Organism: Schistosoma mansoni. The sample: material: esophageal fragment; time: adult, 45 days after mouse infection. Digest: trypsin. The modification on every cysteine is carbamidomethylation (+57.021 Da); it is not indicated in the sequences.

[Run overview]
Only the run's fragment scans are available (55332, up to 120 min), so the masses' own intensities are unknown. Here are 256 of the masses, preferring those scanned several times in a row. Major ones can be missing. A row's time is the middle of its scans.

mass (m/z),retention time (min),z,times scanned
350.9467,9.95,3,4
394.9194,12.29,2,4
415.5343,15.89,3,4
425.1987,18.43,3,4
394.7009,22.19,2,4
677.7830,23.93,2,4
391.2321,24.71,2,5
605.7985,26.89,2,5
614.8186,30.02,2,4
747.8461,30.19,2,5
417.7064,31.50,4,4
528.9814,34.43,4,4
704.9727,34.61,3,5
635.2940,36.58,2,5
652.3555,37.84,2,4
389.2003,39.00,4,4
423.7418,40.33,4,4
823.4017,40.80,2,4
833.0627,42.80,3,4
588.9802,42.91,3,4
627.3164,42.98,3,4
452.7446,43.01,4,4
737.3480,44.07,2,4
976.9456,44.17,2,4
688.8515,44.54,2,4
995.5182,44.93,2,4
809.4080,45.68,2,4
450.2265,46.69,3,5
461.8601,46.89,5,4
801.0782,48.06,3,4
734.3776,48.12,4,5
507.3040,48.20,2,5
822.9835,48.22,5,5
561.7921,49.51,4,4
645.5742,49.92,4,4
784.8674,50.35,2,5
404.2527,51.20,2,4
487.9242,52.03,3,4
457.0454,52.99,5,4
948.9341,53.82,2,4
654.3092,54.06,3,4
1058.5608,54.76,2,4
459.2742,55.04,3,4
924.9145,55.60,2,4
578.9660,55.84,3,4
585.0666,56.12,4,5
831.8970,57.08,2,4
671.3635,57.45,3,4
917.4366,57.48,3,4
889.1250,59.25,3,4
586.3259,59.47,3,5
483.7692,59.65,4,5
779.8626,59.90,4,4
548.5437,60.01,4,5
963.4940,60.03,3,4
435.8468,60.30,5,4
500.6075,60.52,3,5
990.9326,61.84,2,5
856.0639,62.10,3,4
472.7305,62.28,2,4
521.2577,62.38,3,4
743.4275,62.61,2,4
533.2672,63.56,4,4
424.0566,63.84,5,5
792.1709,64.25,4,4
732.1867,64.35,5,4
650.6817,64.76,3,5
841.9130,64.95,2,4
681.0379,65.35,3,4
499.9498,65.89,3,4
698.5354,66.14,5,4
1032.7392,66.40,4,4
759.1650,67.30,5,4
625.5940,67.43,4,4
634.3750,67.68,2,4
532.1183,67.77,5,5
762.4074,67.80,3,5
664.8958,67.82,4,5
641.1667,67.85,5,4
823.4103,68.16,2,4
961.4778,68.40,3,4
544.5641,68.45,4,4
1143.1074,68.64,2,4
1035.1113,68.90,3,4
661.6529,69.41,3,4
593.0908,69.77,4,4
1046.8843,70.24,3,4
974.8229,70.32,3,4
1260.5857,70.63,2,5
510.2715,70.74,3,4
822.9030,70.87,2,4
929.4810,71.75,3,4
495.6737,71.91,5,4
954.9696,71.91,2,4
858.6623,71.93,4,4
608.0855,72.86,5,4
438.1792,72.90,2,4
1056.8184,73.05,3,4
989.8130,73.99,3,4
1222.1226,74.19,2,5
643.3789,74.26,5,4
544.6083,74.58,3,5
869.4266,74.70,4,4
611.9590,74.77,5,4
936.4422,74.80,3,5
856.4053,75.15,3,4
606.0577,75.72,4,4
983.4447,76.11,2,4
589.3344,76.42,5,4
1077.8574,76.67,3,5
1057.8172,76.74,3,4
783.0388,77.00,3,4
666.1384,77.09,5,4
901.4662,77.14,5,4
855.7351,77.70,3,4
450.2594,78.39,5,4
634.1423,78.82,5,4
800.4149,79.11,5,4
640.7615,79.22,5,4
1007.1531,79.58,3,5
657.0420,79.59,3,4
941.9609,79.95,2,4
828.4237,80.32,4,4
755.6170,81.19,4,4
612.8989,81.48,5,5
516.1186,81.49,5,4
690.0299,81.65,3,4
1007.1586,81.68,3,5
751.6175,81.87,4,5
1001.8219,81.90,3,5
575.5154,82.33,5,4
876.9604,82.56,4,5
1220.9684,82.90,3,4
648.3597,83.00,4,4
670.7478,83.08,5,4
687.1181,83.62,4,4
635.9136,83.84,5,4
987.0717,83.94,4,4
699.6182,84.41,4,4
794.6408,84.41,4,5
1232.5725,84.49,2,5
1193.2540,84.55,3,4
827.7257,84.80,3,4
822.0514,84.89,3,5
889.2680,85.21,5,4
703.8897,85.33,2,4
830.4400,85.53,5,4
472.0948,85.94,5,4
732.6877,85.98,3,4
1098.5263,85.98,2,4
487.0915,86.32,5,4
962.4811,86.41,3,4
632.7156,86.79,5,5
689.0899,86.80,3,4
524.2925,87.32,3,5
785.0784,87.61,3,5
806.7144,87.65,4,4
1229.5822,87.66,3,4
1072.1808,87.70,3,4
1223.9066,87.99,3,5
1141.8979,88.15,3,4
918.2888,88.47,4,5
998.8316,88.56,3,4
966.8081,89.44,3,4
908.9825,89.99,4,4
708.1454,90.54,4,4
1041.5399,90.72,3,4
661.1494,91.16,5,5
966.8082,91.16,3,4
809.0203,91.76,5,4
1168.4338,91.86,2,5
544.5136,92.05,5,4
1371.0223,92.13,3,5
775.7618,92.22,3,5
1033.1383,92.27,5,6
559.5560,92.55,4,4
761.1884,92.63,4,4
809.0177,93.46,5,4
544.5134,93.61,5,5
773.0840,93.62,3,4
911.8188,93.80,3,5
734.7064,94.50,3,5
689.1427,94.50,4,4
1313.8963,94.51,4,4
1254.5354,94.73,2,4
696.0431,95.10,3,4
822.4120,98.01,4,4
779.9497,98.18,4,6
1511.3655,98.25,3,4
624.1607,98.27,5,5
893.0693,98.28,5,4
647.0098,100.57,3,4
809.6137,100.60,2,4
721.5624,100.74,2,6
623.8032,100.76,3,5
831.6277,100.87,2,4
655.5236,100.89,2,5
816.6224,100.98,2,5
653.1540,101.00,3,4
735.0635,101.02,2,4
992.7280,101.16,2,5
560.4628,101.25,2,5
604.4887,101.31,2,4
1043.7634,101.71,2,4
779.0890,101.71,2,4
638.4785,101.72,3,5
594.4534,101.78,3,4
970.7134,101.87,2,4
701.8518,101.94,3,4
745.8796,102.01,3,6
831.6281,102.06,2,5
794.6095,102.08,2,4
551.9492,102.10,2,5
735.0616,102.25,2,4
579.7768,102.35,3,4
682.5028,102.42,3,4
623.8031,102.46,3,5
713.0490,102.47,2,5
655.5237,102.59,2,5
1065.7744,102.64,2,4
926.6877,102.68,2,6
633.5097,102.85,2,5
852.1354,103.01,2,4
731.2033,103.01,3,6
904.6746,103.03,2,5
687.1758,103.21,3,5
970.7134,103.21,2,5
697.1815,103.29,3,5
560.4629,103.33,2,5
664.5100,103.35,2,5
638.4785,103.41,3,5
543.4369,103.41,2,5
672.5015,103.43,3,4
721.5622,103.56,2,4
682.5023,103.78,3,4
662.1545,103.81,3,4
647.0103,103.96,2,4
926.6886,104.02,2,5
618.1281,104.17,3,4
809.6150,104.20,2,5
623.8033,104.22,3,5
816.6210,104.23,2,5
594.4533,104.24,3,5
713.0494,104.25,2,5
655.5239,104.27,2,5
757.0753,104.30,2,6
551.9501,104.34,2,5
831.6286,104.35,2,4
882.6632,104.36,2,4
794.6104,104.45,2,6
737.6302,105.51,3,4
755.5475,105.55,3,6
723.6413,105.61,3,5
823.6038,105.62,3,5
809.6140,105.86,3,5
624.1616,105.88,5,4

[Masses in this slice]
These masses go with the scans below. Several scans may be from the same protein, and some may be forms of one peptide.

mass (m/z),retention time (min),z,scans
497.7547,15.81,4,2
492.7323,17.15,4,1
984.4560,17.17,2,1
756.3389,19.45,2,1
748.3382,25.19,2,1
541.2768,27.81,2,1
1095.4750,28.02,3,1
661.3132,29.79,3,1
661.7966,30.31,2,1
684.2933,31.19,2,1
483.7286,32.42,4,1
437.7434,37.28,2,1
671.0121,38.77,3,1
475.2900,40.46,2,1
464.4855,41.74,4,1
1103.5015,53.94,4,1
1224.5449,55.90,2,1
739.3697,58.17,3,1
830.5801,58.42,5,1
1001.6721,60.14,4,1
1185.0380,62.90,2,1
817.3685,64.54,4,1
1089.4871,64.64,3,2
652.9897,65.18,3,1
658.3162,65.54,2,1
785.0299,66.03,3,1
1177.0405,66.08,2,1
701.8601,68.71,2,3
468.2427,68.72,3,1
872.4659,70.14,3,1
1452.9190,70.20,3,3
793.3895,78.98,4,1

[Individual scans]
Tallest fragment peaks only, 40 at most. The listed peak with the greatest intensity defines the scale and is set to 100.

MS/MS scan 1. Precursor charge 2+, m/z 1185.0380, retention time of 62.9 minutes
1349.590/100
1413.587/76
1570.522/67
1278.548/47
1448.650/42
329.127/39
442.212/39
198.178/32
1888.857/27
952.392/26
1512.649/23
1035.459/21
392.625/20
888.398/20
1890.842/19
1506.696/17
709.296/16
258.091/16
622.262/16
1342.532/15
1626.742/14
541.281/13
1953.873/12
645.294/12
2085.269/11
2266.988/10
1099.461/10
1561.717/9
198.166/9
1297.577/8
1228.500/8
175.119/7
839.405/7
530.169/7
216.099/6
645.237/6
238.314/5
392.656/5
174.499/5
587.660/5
Proposed peptides:
- LSNTPCALVANEFGWSGNM(ox)ER	99%
Protein: HATPase_c domain-containing protein (A0A5K4FAB9)
Assignments: 175.119 y1, 329.127 internal PCA, 442.212 internal PCAL, 541.281 internal PCALV, 622.262 y5, 645.294 y6-CH4SO, 709.296 y6, 839.405 b8-H2O, 888.398 y8-CH4SO, 952.392 y8, 1035.459 y9-CH4SO, 1099.461 y9, 1228.500 y10, 1278.548 y11-CH4SO, 1342.532 y11, 1349.590 y12-CH4SO, 1413.587 y12, 1448.650 y13-CH4SO, 1512.649 y13, 1953.873 y17

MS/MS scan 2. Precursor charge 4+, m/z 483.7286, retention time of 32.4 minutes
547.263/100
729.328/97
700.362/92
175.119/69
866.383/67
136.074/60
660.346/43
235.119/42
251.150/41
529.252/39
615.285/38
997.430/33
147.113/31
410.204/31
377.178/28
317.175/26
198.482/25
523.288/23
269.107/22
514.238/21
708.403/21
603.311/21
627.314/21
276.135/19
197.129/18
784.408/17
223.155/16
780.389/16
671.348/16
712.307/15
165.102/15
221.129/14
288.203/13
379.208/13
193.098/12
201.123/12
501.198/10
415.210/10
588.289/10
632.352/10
Proposed peptides:
- HPPTNIFQMHNTHSDR	99%
Protein: HATPase_c domain-containing protein (A0A5K4FAB9)
Assignments: 175.119 y1, 235.119 b2, 269.107 internal MH, 276.135 internal FQ, 377.178 y3, 410.204 internal PPTN, 415.210 b4-H2O, 514.238 y4, 523.288 internal PPTNI, 529.252 b5-H2O, 547.263 b5, 615.285 y5, 632.352 a6, 660.346 b6, 712.307 y6-NH3, 729.328 y6, 866.383 y7, 997.430 y8

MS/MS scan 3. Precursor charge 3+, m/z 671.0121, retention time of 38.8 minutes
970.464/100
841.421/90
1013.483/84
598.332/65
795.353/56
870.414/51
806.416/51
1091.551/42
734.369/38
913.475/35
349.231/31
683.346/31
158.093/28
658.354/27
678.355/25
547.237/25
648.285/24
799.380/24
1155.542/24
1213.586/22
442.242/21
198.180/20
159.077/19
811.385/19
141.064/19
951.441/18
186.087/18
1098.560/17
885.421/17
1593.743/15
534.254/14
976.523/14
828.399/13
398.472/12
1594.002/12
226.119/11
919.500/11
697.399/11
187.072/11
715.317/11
Proposed peptides:
- RKPTDVTDKEYNELFR	90%
Protein: HATPase_c domain-containing protein (A0A5K4FAB9)
Assignments: 158.093 y1-NH3, 598.332 b5, 678.355 y5, 697.399 b6, 841.421 y6, 913.475 b8, 970.464 y7, 1098.560 y8, 1213.586 y9

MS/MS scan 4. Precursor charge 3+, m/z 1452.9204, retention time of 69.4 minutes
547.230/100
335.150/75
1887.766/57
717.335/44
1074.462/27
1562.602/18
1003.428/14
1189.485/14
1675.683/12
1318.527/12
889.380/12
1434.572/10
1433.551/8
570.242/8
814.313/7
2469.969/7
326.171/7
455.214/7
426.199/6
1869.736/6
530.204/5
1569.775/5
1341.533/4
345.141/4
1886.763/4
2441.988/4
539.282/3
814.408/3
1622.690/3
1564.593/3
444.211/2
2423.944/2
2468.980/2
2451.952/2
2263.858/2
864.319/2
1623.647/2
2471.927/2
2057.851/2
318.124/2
Proposed peptides:
- TQDSDWDGLLNHVDEDDDNDGIPDIEDEDANGDGIPDCR	90%
Protein: HATPase_c domain-containing protein (A0A5K4FAB9)
Assignments: 318.124 y2-NH3, 326.171 internal IPD, 335.150 y2, 345.141 b3, 455.214 internal PDIE, 530.204 y4-NH3, 547.230 y4, 570.242 internal PDIED, 717.335 y6, 889.380 y8, 1003.428 y9, 1074.462 y10, 1189.485 y11, 1318.527 y12, 1341.533 b24++, 1433.551 y13, 1562.602 y14, 1675.683 y15, 1869.736 y17-H2O, 1887.766 y17, 2057.851 y19, 2441.988 a22, 2451.952 b22-H2O, 2469.969 b22

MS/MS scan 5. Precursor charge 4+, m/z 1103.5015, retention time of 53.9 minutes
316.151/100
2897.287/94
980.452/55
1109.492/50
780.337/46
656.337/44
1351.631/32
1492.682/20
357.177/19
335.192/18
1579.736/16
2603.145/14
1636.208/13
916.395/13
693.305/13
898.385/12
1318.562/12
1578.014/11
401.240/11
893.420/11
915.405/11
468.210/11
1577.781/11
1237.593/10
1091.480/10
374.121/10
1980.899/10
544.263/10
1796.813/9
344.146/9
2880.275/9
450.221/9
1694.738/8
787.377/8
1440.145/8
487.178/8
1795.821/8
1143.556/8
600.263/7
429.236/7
Proposed peptides:
- SLDIDQNELLDEEPETDESEKSVTDEVNKESISNEDSTK	90%
Protein: HATPase_c domain-containing protein (A0A5K4FAB9)
Assignments: 316.151 b3, 335.192 y3, 344.146 internal DID, 357.177 internal IDQ, 374.121 internal DEE, 401.240 a4, 429.236 b4, 450.221 y4, 487.178 internal DQNE, 544.263 b5, 693.305 y6, 780.337 y7, 893.420 y8, 898.385 b8-NH3, 915.405 b8, 980.452 y9, 1091.480 y10-H2O, 1109.492 y10, 1237.593 y11, 1351.631 y12, 1440.145 y26-H2O++, 1579.736 y14, 1795.821 y16, 1796.813 y16 iso1, 2880.275 y26-NH3, 2897.287 y26

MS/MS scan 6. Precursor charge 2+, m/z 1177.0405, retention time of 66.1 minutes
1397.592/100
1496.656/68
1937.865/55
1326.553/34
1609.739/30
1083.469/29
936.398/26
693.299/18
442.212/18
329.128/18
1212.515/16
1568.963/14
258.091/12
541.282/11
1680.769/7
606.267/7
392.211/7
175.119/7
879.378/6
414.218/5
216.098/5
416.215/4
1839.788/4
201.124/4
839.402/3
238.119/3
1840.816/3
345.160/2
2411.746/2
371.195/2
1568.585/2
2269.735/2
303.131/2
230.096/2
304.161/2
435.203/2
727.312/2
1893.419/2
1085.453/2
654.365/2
Against scan 1, the neutral mass is about 15.99 Da lighter. Recurring here: that scan's y1. Shifted by that mass: that scan's y5 to 606.267, y6 to 693.299, y8 to 936.398, y9 to 1083.469, y10 to 1212.515.
Proposed peptides:
- LSNTPCALVANEFGWSGNMER	99%
Protein: HATPase_c domain-containing protein (A0A5K4FAB9)
Assignments: 175.119 y1, 201.124 b2, 216.098 internal NT, 230.096 internal PC-CO, 258.091 internal PC, 303.131 internal SNT, 304.161 y2, 329.128 internal PCA, 345.160 internal CAL, 416.215 b4, 435.203 y3, 442.212 internal PCAL, 541.282 internal PCALV, 606.267 y5, 693.299 y6, 727.312 b7-NH3, 839.402 b8-H2O, 879.378 y7, 936.398 y8, 1083.469 y9, 1212.515 y10, 1326.553 y11, 1397.592 y12, 1496.656 y13, 1609.739 y14, 1680.769 y15, 1840.816 y16, 1937.865 y17

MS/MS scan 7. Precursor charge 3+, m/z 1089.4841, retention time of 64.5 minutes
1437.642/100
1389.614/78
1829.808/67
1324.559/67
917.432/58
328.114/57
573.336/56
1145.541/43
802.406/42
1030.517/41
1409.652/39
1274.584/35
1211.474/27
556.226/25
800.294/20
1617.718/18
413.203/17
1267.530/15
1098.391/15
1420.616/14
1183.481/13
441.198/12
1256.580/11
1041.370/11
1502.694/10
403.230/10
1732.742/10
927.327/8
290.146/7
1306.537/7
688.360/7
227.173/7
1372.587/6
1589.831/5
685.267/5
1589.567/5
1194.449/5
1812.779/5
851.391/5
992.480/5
Proposed peptides:
- IIGNINDHDCDGIPDDIDEDIDNDGLLDR	99%
Protein: HATPase_c domain-containing protein (A0A5K4FAB9)
Assignments: 227.173 b2, 290.146 y2, 328.114 internal PDD, 403.230 y3, 441.198 internal IPDD, 556.226 internal PDDID, 573.336 y5, 685.267 internal PDDIDE, 688.360 y6, 802.406 y7, 917.432 y8, 992.480 b9, 1030.517 y9, 1145.541 y10, 1256.580 y11-H2O, 1267.530 b11, 1274.584 y11, 1306.537 b12-H2O, 1324.559 b12, 1372.587 y12-NH3, 1389.614 y12, 1409.652 a13, 1420.616 b13-NH3, 1437.642 b13, 1502.694 y13, 1617.718 y14, 1732.742 y15, 1812.779 y16-NH3, 1829.808 y16

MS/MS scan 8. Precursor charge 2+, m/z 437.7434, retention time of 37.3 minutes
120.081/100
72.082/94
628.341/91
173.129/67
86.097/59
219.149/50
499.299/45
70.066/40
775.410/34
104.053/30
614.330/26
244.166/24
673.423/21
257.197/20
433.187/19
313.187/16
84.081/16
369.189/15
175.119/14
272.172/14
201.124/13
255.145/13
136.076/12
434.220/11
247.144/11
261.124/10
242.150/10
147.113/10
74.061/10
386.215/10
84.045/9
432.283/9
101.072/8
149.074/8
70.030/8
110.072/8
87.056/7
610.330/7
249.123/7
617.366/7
Proposed peptides:
- VFEINPR	99%
Protein: HATPase_c domain-containing protein (A0A5K4FAB9)
Assignments: 70.066 immonium P, 72.082 immonium V, 84.045 immonium E-H2O, 86.097 immonium L/I, 87.056 immonium N, 120.081 immonium F, 175.119 y1, 219.149 a2, 247.144 b2, 255.145 y2-NH3, 272.172 y2, 369.189 y3-NH3, 386.215 y3, 499.299 y4, 610.330 y5-H2O, 628.341 y5, 775.410 y6

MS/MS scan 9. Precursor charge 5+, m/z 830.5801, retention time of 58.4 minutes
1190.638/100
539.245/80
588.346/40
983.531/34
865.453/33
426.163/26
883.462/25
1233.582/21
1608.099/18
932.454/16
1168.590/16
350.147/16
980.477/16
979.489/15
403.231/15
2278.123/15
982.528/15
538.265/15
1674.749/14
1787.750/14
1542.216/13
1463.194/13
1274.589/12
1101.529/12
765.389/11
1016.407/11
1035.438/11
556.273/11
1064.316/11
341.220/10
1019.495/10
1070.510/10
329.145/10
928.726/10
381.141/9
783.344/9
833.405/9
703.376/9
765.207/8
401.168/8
Proposed peptides:
- QEANLLNVDLGDPNDKDCDGIPDHIDNDLDNDGKIDR via the M+1 peak	30%
- QEANLLNVDLGDPN(deam)DKDCDGIPDHIDNDLDNDGKIDR	20%
Protein: HATPase_c domain-containing protein (A0A5K4FAB9), if the peptide is right
Assignments (top candidate): 329.145 b3, 341.220 internal NLL, 350.147 internal PDH, 401.168 internal DLGD, 403.231 y3, 426.163 b4-NH3, 538.265 b5-H2O, 539.245 b5-NH3, 556.273 b5, 588.346 y5, 703.376 y6, 765.389 b7-H2O, 865.453 b8-NH3, 932.454 y8, 979.489 b9-H2O, 980.477 b9-NH3, 1274.589 y11, 1674.749 y30-NH3++

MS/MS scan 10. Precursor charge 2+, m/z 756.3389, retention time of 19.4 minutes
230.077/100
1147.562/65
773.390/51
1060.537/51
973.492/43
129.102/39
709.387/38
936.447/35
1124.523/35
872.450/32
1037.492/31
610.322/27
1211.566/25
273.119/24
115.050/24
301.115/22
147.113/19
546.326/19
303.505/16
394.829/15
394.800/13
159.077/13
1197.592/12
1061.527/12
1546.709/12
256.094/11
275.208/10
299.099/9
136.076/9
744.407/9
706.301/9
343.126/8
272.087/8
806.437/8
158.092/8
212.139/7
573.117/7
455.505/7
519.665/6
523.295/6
Proposed peptides:
- GGDASSTYYSTM(ox)KK	99%
Protein: HATPase_c domain-containing protein (A0A5K4FAB9)
Assignments: 115.050 b2, 129.102 y1-H2O, 136.076 immonium Y, 147.113 y1, 159.077 internal AS, 230.077 b3, 273.119 a4, 275.208 y2, 301.115 b4, 523.295 y4, 546.326 y5-CH4SO, 610.322 y5, 709.387 y6-CH4SO, 773.390 y6, 872.450 y7-CH4SO, 936.447 y7, 973.492 y8-CH4SO, 1037.492 y8, 1060.537 y9-CH4SO, 1124.523 y9, 1147.562 y10-CH4SO, 1211.566 y10

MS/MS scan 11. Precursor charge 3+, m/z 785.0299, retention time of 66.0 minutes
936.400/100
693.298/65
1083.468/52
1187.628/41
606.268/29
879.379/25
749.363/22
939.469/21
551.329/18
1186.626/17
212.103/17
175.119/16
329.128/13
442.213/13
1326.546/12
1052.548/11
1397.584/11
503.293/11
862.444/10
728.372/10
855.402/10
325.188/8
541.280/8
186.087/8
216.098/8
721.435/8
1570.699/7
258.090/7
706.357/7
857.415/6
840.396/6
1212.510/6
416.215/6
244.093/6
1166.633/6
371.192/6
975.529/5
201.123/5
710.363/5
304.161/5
The same neutral mass as scan 6, at another charge and at about the same time. The peaks in common include that scan's y5, y6, y7, y8, y9, y10, y11 and y12.
Proposed peptides:
- LSNTPCALVANEFGWSGNMER	99%
Protein: HATPase_c domain-containing protein (A0A5K4FAB9)
Assignments: 175.119 y1, 186.087 internal AN, 201.123 b2, 216.098 internal NT, 244.093 internal NE, 258.090 internal PC, 304.161 y2, 329.128 internal PCA, 416.215 b4, 442.213 internal PCAL, 541.280 internal PCALV, 606.268 y5, 693.298 y6, 840.396 b8-NH3, 857.415 b8, 879.379 y7, 936.400 y8, 939.469 b9-NH3, 1083.468 y9, 1212.510 y10, 1326.546 y11, 1397.584 y12

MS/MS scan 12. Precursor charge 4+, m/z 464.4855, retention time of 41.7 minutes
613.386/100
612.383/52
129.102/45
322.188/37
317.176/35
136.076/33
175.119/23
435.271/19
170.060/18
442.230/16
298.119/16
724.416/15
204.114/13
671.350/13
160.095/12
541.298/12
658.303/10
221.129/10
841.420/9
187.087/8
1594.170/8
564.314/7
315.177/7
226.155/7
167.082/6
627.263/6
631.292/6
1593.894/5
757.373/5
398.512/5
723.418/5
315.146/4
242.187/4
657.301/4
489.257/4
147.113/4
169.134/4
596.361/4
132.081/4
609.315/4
Compared with scan 3, the neutral mass is about 156.10 Da lighter. The peaks in common include scan 3's y6. Moved by the same mass: that scan's b5 to 442.230 (b4 here), b6 to 541.298 (b5 here), b8 to 757.373 (b7 here).
Proposed peptides:
- KPTDVTDKEYNELFR	99%
Protein: HATPase_c domain-containing protein (A0A5K4FAB9)
Assignments: 136.076 immonium Y, 175.119 y1, 226.155 b2, 322.188 y2, 435.271 y3, 442.230 b4, 541.298 b5, 564.314 y4, 757.373 b7, 841.420 y6

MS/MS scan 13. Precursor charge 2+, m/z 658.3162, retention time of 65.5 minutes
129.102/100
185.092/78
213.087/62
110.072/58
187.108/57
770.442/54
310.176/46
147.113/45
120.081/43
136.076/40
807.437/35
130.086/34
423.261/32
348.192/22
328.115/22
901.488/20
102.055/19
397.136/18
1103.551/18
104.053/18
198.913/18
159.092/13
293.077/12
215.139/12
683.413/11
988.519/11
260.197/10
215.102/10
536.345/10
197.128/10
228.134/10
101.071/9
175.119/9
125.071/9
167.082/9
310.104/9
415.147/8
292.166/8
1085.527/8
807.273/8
Proposed peptides:
- DPDSMSFLLYK	99%
Protein: HATPase_c domain-containing protein (A0A5K4FAB9)
Assignments: 104.053 immonium M, 120.081 immonium F, 129.102 y1-H2O, 130.086 y1-NH3, 136.076 immonium Y, 147.113 y1, 185.092 a2, 213.087 b2, 292.166 y2-H2O, 310.104 b3-H2O, 310.176 y2, 328.115 b3, 348.192 internal SFL, 397.136 b4-H2O, 415.147 b4, 423.261 y3, 536.345 y4, 683.413 y5, 770.442 y6, 901.488 y7, 988.519 y8, 1085.527 y9-H2O, 1103.551 y9

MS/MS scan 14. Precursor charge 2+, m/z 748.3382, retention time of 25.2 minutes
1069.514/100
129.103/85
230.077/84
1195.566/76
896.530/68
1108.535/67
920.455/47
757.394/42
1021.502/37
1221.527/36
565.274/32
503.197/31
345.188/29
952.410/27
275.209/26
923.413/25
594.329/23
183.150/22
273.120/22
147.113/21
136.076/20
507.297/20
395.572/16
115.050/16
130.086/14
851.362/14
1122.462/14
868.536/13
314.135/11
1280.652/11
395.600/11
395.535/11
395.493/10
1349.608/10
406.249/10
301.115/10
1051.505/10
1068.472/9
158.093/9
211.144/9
Relative to scan 10, the neutral mass is about 16.00 Da lighter. Recurring here: scan 10's b2, b3, b4, y1 and y2. Moved by the same mass: that scan's y4 to 507.297, y5 to 594.329, y6 to 757.394, y7 to 920.455, y8 to 1021.502.
Proposed peptides:
- GGDASSTYYSTMKK	99%
Protein: HATPase_c domain-containing protein (A0A5K4FAB9)
Assignments: 115.050 b2, 129.103 y1-H2O, 130.086 y1-NH3, 136.076 immonium Y, 147.113 y1, 230.077 b3, 273.120 a4, 275.209 y2, 301.115 b4, 406.249 y3, 507.297 y4, 594.329 y5, 757.394 y6, 920.455 y7, 1021.502 y8, 1108.535 y9, 1195.566 y10

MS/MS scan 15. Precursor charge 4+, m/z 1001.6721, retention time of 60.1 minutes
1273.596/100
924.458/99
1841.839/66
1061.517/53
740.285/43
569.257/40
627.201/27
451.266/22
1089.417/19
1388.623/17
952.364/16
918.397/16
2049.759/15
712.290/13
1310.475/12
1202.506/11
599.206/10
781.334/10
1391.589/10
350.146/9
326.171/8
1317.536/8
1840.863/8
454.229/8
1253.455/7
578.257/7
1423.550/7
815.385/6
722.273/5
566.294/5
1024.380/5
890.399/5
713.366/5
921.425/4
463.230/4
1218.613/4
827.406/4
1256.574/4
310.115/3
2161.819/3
Proposed peptides:
- DSDGDHIPDHIDTDDDNDGIPDLQDPDHPNFDYLR	99%
Protein: HATPase_c domain-containing protein (A0A5K4FAB9)
Assignments: 310.115 internal GDH, 326.171 internal IPD, 350.146 internal PDH, 451.266 y3, 454.229 internal PDLQ, 463.230 internal DHIP, 566.294 y4, 569.257 internal PDLQD, 578.257 internal PDHID, 599.206 a6, 627.201 b6, 712.290 a7, 713.366 y5, 722.273 b7-H2O, 740.285 b7, 815.385 y13++, 827.406 y6, 921.425 y15++, 924.458 y7, 952.364 b9, 1061.517 y8, 1089.417 b10, 1202.506 b11, 1256.574 y10-NH3, 1273.596 y10, 1317.536 b12, 1388.623 y11, 1841.839 y15, 2049.759 b19

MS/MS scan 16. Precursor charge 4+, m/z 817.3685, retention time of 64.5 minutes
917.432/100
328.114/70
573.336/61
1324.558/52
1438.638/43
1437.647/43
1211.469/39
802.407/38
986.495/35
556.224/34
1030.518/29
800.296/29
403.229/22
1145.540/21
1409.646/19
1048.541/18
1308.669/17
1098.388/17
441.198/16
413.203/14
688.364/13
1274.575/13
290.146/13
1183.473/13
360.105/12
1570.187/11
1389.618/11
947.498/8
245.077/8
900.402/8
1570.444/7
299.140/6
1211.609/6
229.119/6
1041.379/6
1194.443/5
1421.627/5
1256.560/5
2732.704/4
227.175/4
Same neutral mass as scan 7, in a different charge state and at about the same time. The peaks in common include that scan's y5, y6, y7, y8, y9, y10, y11 and y12.
Proposed peptides:
- IIGNINDHDCDGIPDDIDEDIDNDGLLDR	90%
Protein: HATPase_c domain-containing protein (A0A5K4FAB9)
Assignments: 227.175 b2, 229.119 internal DI, 245.077 internal DE, 290.146 y2, 328.114 internal PDD, 360.105 internal DED, 403.229 y3, 441.198 internal IPDD, 556.224 internal PDDID, 573.336 y5, 688.364 y6, 802.407 y7, 900.402 y8-NH3, 917.432 y8, 1030.518 y9, 1145.540 y10, 1274.575 y11, 1324.558 b12, 1389.618 y12, 1409.646 a13, 1437.647 b13, 1438.638 b13 iso1

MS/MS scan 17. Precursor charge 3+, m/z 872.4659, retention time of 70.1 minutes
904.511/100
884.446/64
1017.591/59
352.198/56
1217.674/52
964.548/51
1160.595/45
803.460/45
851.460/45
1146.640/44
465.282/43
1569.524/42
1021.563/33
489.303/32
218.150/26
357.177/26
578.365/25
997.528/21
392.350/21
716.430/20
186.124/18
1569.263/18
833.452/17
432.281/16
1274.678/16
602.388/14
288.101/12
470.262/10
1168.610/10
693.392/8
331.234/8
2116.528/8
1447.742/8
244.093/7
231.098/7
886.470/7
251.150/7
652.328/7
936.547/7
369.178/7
Proposed peptides:
- TLHIIDTGIGM(ox)TEAELTSNLGTIAK	90%
Protein: HATPase_c domain-containing protein (A0A5K4FAB9)
Assignments: 218.150 y2, 231.098 internal TE, 251.150 internal LH, 331.234 y3, 352.198 b3, 432.281 y4, 465.282 b4, 489.303 y5, 578.365 b5, 602.388 y6, 693.392 b6, 716.430 y7, 803.460 y8, 833.452 b8-H2O, 851.460 b8, 904.511 y9, 936.547 a9, 964.548 b9, 1017.591 y10, 1021.563 b10, 1146.640 y11, 1168.610 b11, 1217.674 y12
Another precursor seems to contribute: LDQLIYIPLPDEASR (2+, m/z 871.97): 357.177 b3, 470.262 b4, 884.446 y8, 997.528 y9, 1160.595 y10

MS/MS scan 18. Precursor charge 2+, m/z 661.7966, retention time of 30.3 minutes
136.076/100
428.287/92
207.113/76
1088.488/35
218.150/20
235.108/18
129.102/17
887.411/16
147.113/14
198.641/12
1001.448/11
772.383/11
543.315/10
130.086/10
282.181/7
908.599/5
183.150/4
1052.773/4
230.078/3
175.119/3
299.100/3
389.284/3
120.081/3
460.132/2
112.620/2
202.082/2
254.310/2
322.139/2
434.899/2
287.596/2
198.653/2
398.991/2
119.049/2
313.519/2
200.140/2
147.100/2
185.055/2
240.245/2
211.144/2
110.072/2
Proposed peptides:
- AYSNDNDDPLAK	99%
Protein: HATPase_c domain-containing protein (A0A5K4FAB9)
Assignments: 129.102 y1-H2O, 130.086 y1-NH3, 136.076 immonium Y, 147.113 y1, 183.150 internal PL-CO, 200.140 y2-H2O, 202.082 internal SN, 207.113 a2, 211.144 internal PL, 218.150 y2, 230.078 internal ND, 235.108 b2, 282.181 internal PLA, 322.139 b3, 428.287 y4, 460.132 internal DNDD, 543.315 y5, 772.383 y7, 887.411 y8, 1001.448 y9, 1088.488 y10

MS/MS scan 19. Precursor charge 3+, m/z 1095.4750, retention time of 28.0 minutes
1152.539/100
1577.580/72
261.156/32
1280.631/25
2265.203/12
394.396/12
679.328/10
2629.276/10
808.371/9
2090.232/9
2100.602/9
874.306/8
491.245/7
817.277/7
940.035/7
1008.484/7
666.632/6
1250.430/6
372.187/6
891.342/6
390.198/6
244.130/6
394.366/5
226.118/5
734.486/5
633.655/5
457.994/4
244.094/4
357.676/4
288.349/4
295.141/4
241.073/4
Proposed peptides:
- TPNSEDDDSKGEEDEDQLKGSTVESTTENK	90%
Protein: HATPase_c domain-containing protein (A0A5K4FAB9)
Assignments: 244.094 internal DQ, 244.130 y2-NH3, 261.156 y2, 295.141 b3-H2O, 372.187 y3-H2O, 390.198 y3, 491.245 y4, 679.328 y6, 808.371 y7, 874.306 b8, 1008.484 y9, 1152.539 y11, 1280.631 y12

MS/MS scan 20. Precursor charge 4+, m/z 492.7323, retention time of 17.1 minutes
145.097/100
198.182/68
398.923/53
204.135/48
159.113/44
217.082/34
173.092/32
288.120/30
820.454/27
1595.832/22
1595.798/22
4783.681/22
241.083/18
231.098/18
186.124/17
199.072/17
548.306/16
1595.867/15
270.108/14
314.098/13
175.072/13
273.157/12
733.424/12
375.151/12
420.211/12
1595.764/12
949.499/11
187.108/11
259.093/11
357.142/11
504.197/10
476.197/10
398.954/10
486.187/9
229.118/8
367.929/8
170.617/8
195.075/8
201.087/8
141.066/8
Proposed peptides:
- TADSEASVEEESGKKSEGK	99%
Protein: HATPase_c domain-containing protein (A0A5K4FAB9)
Assignments: 145.097 a2, 173.092 b2, 186.124 y2-H2O, 187.108 y2-NH3, 199.072 internal SE-H2O, 201.087 internal EA, 204.135 y2, 217.082 internal SE, 229.118 internal VE, 231.098 internal EE-CO, 241.083 internal EE-H2O, 259.093 internal EE, 270.108 b3-H2O, 273.157 internal SGK, 288.120 b3, 357.142 b4-H2O, 375.151 b4, 420.211 y4, 476.197 a5, 486.187 b5-H2O, 504.197 b5, 548.306 y5, 733.424 y7, 820.454 y8, 949.499 y9

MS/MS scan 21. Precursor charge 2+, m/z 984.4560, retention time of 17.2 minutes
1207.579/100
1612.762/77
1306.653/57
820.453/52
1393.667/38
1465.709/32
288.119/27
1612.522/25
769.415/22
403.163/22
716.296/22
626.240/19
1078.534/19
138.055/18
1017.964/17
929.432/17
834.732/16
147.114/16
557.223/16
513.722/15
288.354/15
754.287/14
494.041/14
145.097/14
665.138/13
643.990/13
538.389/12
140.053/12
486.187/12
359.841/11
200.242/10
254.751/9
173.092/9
The same neutral mass as scan 20, in a different charge state and at about the same time. Recurring here: that scan's b2, b3 and y8.
Proposed peptides:
- TADSEASVEEESGKKSEGK	90%
Protein: HATPase_c domain-containing protein (A0A5K4FAB9)
Assignments: 145.097 a2, 147.114 y1, 173.092 b2, 288.119 b3, 486.187 b5-H2O, 557.223 b6-H2O, 820.453 y8, 1078.534 y10, 1207.579 y11, 1306.653 y12, 1393.667 y13

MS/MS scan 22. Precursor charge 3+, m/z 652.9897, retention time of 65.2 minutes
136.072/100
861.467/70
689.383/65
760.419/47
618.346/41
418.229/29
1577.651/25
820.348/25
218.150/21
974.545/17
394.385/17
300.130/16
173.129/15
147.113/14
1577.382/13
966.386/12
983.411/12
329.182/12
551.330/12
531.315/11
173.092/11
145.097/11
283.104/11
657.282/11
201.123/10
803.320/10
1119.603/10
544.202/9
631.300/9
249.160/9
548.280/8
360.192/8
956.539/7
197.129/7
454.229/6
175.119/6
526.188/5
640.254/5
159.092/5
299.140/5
Proposed peptides:
- NGQEDIYYLTAASIAEAK	99%
Protein: HATPase_c domain-containing protein (A0A5K4FAB9)
Assignments: 145.097 internal TA-CO, 147.113 y1, 173.092 internal TA, 201.123 y2-NH3, 218.150 y2, 283.104 b3-NH3, 300.130 b3, 329.182 y3-H2O, 418.229 y4, 526.188 b5-H2O, 531.315 y5, 544.202 b5, 618.346 y6, 640.254 b6-NH3, 657.282 b6, 689.383 y7, 760.419 y8, 803.320 b7-NH3, 820.348 b7, 861.467 y9, 956.539 y10-H2O, 966.386 b8-NH3, 974.545 y10, 983.411 b8, 1119.603 y11-H2O

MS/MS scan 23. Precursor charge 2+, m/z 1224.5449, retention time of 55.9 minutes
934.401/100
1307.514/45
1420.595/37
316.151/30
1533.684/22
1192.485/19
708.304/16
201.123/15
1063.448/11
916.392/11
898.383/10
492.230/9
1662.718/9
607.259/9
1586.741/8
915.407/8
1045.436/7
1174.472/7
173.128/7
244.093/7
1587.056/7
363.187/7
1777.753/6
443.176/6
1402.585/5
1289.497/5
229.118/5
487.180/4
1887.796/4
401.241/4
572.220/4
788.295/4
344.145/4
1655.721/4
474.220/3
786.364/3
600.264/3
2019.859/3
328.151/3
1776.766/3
Relative to scan 5, the neutral mass is about 1962.90 Da lighter. The peaks in common include that scan's b3 and b8. Moved by the same mass: scan 5's y26 to 934.401 (y8 here).
Proposed peptides:
- SLDIDQNELLDEEPETDESEK	99%
Protein: HATPase_c domain-containing protein (A0A5K4FAB9)
Assignments: 173.128 a2, 201.123 b2, 229.118 internal LD, 244.093 internal DQ, 316.151 b3, 328.151 internal PET, 344.145 internal DID, 363.187 y3, 443.176 internal PETD, 474.220 y4-H2O, 487.180 internal DQNE, 492.230 y4, 572.220 internal PETDE, 607.259 y5, 708.304 y6, 786.364 b7, 898.383 b8-NH3, 915.407 b8, 916.392 y8-H2O, 934.401 y8, 1045.436 y9-H2O, 1063.448 y9, 1174.472 y10-H2O, 1192.485 y10, 1289.497 y11-H2O, 1307.514 y11, 1402.585 y12-H2O, 1420.595 y12, 1533.684 y13, 1662.718 y14, 1776.766 y15, 1887.796 y16-NH3, 2019.859 y17

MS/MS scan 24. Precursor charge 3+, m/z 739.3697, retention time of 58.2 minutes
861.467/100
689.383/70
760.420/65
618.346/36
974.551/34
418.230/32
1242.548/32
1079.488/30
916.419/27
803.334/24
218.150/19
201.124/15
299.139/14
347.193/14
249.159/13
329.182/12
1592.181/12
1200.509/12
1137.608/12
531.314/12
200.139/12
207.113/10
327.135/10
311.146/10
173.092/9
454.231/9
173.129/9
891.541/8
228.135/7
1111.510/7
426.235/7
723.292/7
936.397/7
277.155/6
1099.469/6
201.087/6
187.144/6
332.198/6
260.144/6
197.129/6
Against scan 22, this peptide measures about 259.14 Da heavier. Recurring here: that scan's y2, y4, y5, y6, y7, y8, y9 and y10. Moved by the same mass: scan 22's b5 to 803.334 (b7 here), b6 to 916.419 (b8 here), b7 to 1079.488 (b9 here), b8 to 1242.548 (b10 here).
Proposed peptides:
- MKNGQEDIYYLTAASIAEAK	99%
Protein: HATPase_c domain-containing protein (A0A5K4FAB9)
Assignments: 173.092 internal TA, 200.139 y2-H2O, 201.087 internal AE, 201.124 y2-NH3, 218.150 y2, 249.159 internal IY-CO, 260.144 b2, 277.155 internal IY, 299.139 internal YY-CO, 327.135 internal YY, 329.182 y3-H2O, 347.193 y3, 418.230 y4, 531.314 y5, 618.346 y6, 689.383 y7, 760.420 y8, 803.334 b7, 861.467 y9, 916.419 b8, 974.551 y10, 1079.488 b9, 1137.608 y11, 1242.548 b10

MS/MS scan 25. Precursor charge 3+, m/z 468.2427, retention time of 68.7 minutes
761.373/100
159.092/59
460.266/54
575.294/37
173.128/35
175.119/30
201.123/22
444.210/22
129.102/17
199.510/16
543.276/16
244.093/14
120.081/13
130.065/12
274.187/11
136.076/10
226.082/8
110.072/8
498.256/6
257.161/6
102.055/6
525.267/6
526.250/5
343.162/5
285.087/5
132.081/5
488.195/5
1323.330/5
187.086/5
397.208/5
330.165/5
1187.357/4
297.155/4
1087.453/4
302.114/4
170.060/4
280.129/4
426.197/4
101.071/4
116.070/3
Proposed peptides:
- TVENVVWDWVR	99%
Protein: HATPase_c domain-containing protein (A0A5K4FAB9)
Assignments: 102.055 immonium E, 159.092 immonium W, 173.128 a2, 175.119 y1, 201.123 b2, 226.082 internal EN-H2O, 244.093 internal EN, 257.161 y2-NH3, 274.187 y2, 302.114 internal WD, 330.165 b3, 343.162 internal VEN, 426.197 b4-H2O, 444.210 b4, 460.266 y3, 488.195 internal WDW, 525.267 b5-H2O, 526.250 b5-NH3, 543.276 b5, 575.294 y4, 761.373 y5

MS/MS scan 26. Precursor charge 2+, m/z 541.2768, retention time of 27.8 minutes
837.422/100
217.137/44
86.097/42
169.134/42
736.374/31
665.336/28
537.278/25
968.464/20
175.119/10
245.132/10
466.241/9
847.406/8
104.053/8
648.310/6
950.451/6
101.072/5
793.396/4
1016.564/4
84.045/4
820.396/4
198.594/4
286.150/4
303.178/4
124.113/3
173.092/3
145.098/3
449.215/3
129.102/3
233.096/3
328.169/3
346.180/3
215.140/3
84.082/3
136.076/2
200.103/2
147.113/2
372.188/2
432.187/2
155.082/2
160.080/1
Proposed peptides:
- IMTAQAYQR	99%
Protein: HATPase_c domain-containing protein (A0A5K4FAB9)
Assignments: 84.045 immonium Q-NH3, 86.097 immonium L/I, 101.072 immonium Q, 104.053 immonium M, 136.076 immonium Y, 145.098 internal TA-CO, 155.082 internal TA-H2O, 173.092 internal TA, 175.119 y1, 200.103 internal AQ, 217.137 a2, 233.096 internal MT, 245.132 b2, 286.150 y2-NH3, 303.178 y2, 328.169 b3-H2O, 346.180 b3, 372.188 internal TAQA, 449.215 y3-NH3, 466.241 y3, 537.278 y4, 648.310 y5-NH3, 665.336 y5, 736.374 y6, 820.396 y7-NH3, 837.422 y7, 950.451 y8-H2O, 968.464 y8

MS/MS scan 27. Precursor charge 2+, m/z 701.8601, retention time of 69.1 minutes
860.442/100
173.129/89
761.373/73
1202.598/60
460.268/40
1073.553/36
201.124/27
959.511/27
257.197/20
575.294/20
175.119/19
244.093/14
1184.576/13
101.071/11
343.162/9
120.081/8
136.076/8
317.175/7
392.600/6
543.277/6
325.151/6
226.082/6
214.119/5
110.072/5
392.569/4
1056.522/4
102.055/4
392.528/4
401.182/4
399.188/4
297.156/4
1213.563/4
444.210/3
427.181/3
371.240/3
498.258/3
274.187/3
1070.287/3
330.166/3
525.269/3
Same neutral mass as scan 25, at another charge and at about the same time. The peaks in common include scan 25's b3, b4, b5, y1, y2, y3, y4 and y5.
Proposed peptides:
- TVENVVWDWVR	99%
Protein: HATPase_c domain-containing protein (A0A5K4FAB9)
Assignments: 102.055 immonium E, 173.129 a2, 175.119 y1, 201.124 b2, 214.119 internal NV, 226.082 internal EN-H2O, 244.093 internal EN, 274.187 y2, 325.151 internal VEN-H2O, 330.166 b3, 343.162 internal VEN, 401.182 internal VWD, 427.181 b4-NH3, 444.210 b4, 460.268 y3, 525.269 b5-H2O, 543.277 b5, 575.294 y4, 761.373 y5, 860.442 y6, 959.511 y7, 1056.522 y8-NH3, 1073.553 y8, 1184.576 y9-H2O, 1202.598 y9

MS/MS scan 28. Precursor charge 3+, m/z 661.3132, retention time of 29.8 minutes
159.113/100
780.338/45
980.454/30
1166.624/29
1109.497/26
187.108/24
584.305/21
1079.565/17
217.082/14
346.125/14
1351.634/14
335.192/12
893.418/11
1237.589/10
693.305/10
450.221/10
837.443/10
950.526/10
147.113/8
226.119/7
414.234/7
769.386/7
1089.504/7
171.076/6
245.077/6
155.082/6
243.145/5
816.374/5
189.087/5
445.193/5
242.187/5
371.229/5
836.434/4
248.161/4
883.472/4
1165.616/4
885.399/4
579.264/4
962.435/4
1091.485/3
Relative to scan 5, the neutral mass is about 2429.06 Da lighter. Shared peaks include that scan's y4, y6, y7, y8, y9, y10, y11 and y12.
Proposed peptides:
- SVTDEVNKESISNEDSTK	99%
Protein: HATPase_c domain-containing protein (A0A5K4FAB9)
Assignments: 147.113 y1, 159.113 a2, 171.076 internal ST-H2O, 187.108 b2, 189.087 internal ST, 217.082 internal TD, 243.145 internal NK, 245.077 internal DE, 248.161 y2, 335.192 y3, 346.125 internal TDE, 445.193 internal VTDE, 450.221 y4, 579.264 y5, 693.305 y6, 780.338 y7, 893.418 y8, 962.435 y9-H2O, 980.454 y9, 1089.504 b10, 1091.485 y10-H2O, 1109.497 y10, 1237.589 y11, 1351.634 y12

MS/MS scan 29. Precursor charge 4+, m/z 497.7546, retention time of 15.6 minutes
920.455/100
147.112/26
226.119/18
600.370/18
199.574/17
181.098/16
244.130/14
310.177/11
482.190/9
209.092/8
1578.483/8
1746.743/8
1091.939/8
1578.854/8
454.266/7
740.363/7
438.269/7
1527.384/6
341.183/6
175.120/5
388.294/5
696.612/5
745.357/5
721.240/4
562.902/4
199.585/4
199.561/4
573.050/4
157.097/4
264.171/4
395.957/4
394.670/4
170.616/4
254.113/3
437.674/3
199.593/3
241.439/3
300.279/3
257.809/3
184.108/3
Proposed peptides:
- DKPSSTHHQQNQPDKLK	90%
Protein: HATPase_c domain-containing protein (A0A5K4FAB9)
Assignments: 147.112 y1, 226.119 b2-H2O, 244.130 b2, 341.183 b3, 388.294 y3, 454.266 internal PDKL, 600.370 y5

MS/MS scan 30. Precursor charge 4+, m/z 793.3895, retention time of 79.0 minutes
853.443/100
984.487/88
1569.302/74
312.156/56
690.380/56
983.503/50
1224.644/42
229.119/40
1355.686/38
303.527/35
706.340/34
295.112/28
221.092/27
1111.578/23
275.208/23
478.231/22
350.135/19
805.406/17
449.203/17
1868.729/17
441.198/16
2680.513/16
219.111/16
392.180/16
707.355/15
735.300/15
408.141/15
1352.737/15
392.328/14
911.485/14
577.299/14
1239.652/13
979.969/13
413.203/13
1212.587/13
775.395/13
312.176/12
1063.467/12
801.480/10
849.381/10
Proposed peptides:
- KGYEVIYMIDPVDEYMLQSLTEYDKK	90%
Protein: HATPase_c domain-containing protein (A0A5K4FAB9)
Assignments: 221.092 internal GY, 229.119 internal EV, 275.208 y2, 295.112 internal YM, 312.156 internal DPV, 350.135 internal GYE, 392.180 internal YEV, 408.141 internal DEY, 441.198 internal PVDE, 449.203 internal GYEV, 478.231 b4, 577.299 b5, 690.380 b6, 706.340 y23++++, 735.300 internal PVDEYM, 853.443 b7, 979.969 y16++, 983.503 y8, 984.487 b8, 1212.587 b10, 1224.644 y10, 1355.686 y11

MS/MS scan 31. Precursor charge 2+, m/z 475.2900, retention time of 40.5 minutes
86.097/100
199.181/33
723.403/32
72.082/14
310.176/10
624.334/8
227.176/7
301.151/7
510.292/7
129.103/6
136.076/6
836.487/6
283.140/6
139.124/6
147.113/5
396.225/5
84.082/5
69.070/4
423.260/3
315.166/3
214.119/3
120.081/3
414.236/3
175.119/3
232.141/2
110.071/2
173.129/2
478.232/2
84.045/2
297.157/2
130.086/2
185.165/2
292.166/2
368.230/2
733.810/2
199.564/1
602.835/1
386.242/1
Proposed peptides:
- IIVNSLYK	99%
Protein: HATPase_c domain-containing protein (A0A5K4FAB9)
Assignments: 72.082 immonium V, 84.082 immonium K-NH3, 86.097 immonium L/I, 129.103 y1-H2O, 130.086 y1-NH3, 136.076 immonium Y, 147.113 y1, 199.181 a2, 214.119 internal VN, 227.176 b2, 283.140 internal VNS-H2O, 292.166 y2-H2O, 297.157 internal NSL-H2O, 301.151 internal VNS, 310.176 y2, 315.166 internal NSL, 414.236 internal IVNS, 423.260 y3, 478.232 internal NSLY, 510.292 y4, 624.334 y5, 723.403 y6, 836.487 y7

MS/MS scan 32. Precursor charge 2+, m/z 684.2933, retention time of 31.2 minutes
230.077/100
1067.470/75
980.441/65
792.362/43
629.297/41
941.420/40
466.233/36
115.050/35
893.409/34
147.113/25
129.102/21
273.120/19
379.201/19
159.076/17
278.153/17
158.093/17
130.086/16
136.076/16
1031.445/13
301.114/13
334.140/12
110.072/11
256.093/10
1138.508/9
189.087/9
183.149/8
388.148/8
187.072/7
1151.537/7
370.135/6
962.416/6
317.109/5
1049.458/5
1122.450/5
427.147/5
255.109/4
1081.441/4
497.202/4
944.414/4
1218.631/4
Compared with scan 14, the neutral mass is about 128.09 Da lighter. The peaks in common include that scan's b2, b3, b4 and y1. Shifted by that mass: that scan's y3 to 278.153 (y2 here), y4 to 379.201 (y3 here), y5 to 466.233 (y4 here), y6 to 629.297 (y5 here), y7 to 792.362 (y6 here).
Proposed peptides:
- GGDASSTYYSTMK	99%
Protein: HATPase_c domain-containing protein (A0A5K4FAB9)
Assignments: 115.050 b2, 129.102 y1-H2O, 130.086 y1-NH3, 136.076 immonium Y, 147.113 y1, 159.076 internal AS, 187.072 internal DA, 189.087 internal ST, 230.077 b3, 273.120 a4, 278.153 y2, 301.114 b4, 370.135 b5-H2O, 379.201 y3, 388.148 b5, 466.233 y4, 629.297 y5, 792.362 y6, 893.409 y7, 980.441 y8, 1049.458 y9-H2O, 1067.470 y9, 1138.508 y10

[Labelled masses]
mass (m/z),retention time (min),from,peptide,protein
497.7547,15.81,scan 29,DKPSSTHHQQNQPDKLK,HATPase_c domain-containing protein (A0A5K4FAB9)
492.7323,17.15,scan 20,TADSEASVEEESGKKSEGK,HATPase_c domain-containing protein (A0A5K4FAB9)
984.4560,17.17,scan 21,TADSEASVEEESGKKSEGK,HATPase_c domain-containing protein (A0A5K4FAB9)
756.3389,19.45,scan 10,GGDASSTYYSTM(ox)KK,HATPase_c domain-containing protein (A0A5K4FAB9)
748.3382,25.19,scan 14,GGDASSTYYSTMKK,HATPase_c domain-containing protein (A0A5K4FAB9)
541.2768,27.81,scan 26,IMTAQAYQR,HATPase_c domain-containing protein (A0A5K4FAB9)
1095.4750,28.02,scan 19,TPNSEDDDSKGEEDEDQLKGSTVESTTENK,HATPase_c domain-containing protein (A0A5K4FAB9)
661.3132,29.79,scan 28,SVTDEVNKESISNEDSTK,HATPase_c domain-containing protein (A0A5K4FAB9)
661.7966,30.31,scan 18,AYSNDNDDPLAK,HATPase_c domain-containing protein (A0A5K4FAB9)
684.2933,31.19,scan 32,GGDASSTYYSTMK,HATPase_c domain-containing protein (A0A5K4FAB9)
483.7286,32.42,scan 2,HPPTNIFQMHNTHSDR,HATPase_c domain-containing protein (A0A5K4FAB9)
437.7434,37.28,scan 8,VFEINPR,HATPase_c domain-containing protein (A0A5K4FAB9)
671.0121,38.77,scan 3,RKPTDVTDKEYNELFR,HATPase_c domain-containing protein (A0A5K4FAB9)
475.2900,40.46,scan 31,IIVNSLYK,HATPase_c domain-containing protein (A0A5K4FAB9)
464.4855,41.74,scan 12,KPTDVTDKEYNELFR,HATPase_c domain-containing protein (A0A5K4FAB9)
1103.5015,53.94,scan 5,SLDIDQNELLDEEPETDESEKSVTDEVNKESISNEDSTK,HATPase_c domain-containing protein (A0A5K4FAB9)
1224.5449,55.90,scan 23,SLDIDQNELLDEEPETDESEK,HATPase_c domain-containing protein (A0A5K4FAB9)
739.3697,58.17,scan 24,MKNGQEDIYYLTAASIAEAK,HATPase_c domain-containing protein (A0A5K4FAB9)
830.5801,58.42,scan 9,QEANLLNVDLGDPNDKDCDGIPDHIDNDLDNDGKIDR via the M+1 peak (only a guess),"HATPase_c domain-containing protein (A0A5K4FAB9), if the peptide is right"
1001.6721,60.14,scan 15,DSDGDHIPDHIDTDDDNDGIPDLQDPDHPNFDYLR,HATPase_c domain-containing protein (A0A5K4FAB9)
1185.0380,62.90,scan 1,LSNTPCALVANEFGWSGNM(ox)ER,HATPase_c domain-containing protein (A0A5K4FAB9)
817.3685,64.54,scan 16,IIGNINDHDCDGIPDDIDEDIDNDGLLDR,HATPase_c domain-containing protein (A0A5K4FAB9)
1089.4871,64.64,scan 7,IIGNINDHDCDGIPDDIDEDIDNDGLLDR,HATPase_c domain-containing protein (A0A5K4FAB9)
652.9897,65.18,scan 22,NGQEDIYYLTAASIAEAK,HATPase_c domain-containing protein (A0A5K4FAB9)
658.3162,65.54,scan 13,DPDSMSFLLYK,HATPase_c domain-containing protein (A0A5K4FAB9)
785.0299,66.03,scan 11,LSNTPCALVANEFGWSGNMER,HATPase_c domain-containing protein (A0A5K4FAB9)
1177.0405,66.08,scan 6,LSNTPCALVANEFGWSGNMER,HATPase_c domain-containing protein (A0A5K4FAB9)
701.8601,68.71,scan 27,TVENVVWDWVR,HATPase_c domain-containing protein (A0A5K4FAB9)
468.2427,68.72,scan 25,TVENVVWDWVR,HATPase_c domain-containing protein (A0A5K4FAB9)
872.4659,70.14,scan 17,TLHIIDTGIGM(ox)TEAELTSNLGTIAK,HATPase_c domain-containing protein (A0A5K4FAB9)
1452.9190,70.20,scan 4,TQDSDWDGLLNHVDEDDDNDGIPDIEDEDANGDGIPDCR,HATPase_c domain-containing protein (A0A5K4FAB9)
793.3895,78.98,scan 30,KGYEVIYMIDPVDEYMLQSLTEYDKK,HATPase_c domain-containing protein (A0A5K4FAB9)

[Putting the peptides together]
- Scans 1, 2, 3, 4, 5, 6, 7, 8, 10, 11, 12, 13, 14, 15, 16, 17, 18, 19, 20, 21, 22, 23, 24, 25, 26, 27, 28, 29, 30, 31 and 32: 25 peptides of HATPase_c domain-containing protein (A0A5K4FAB9). These scans cover residues 88-95, 144-168, 300-329, 339-366, 386-401, 523-542, 553-578, 631-681, 737-775, 963-992, 1328-1344, 1395-1462, 1608-1642 and 1794-1804 of its 2600 residues. Scan 9 may belong here too.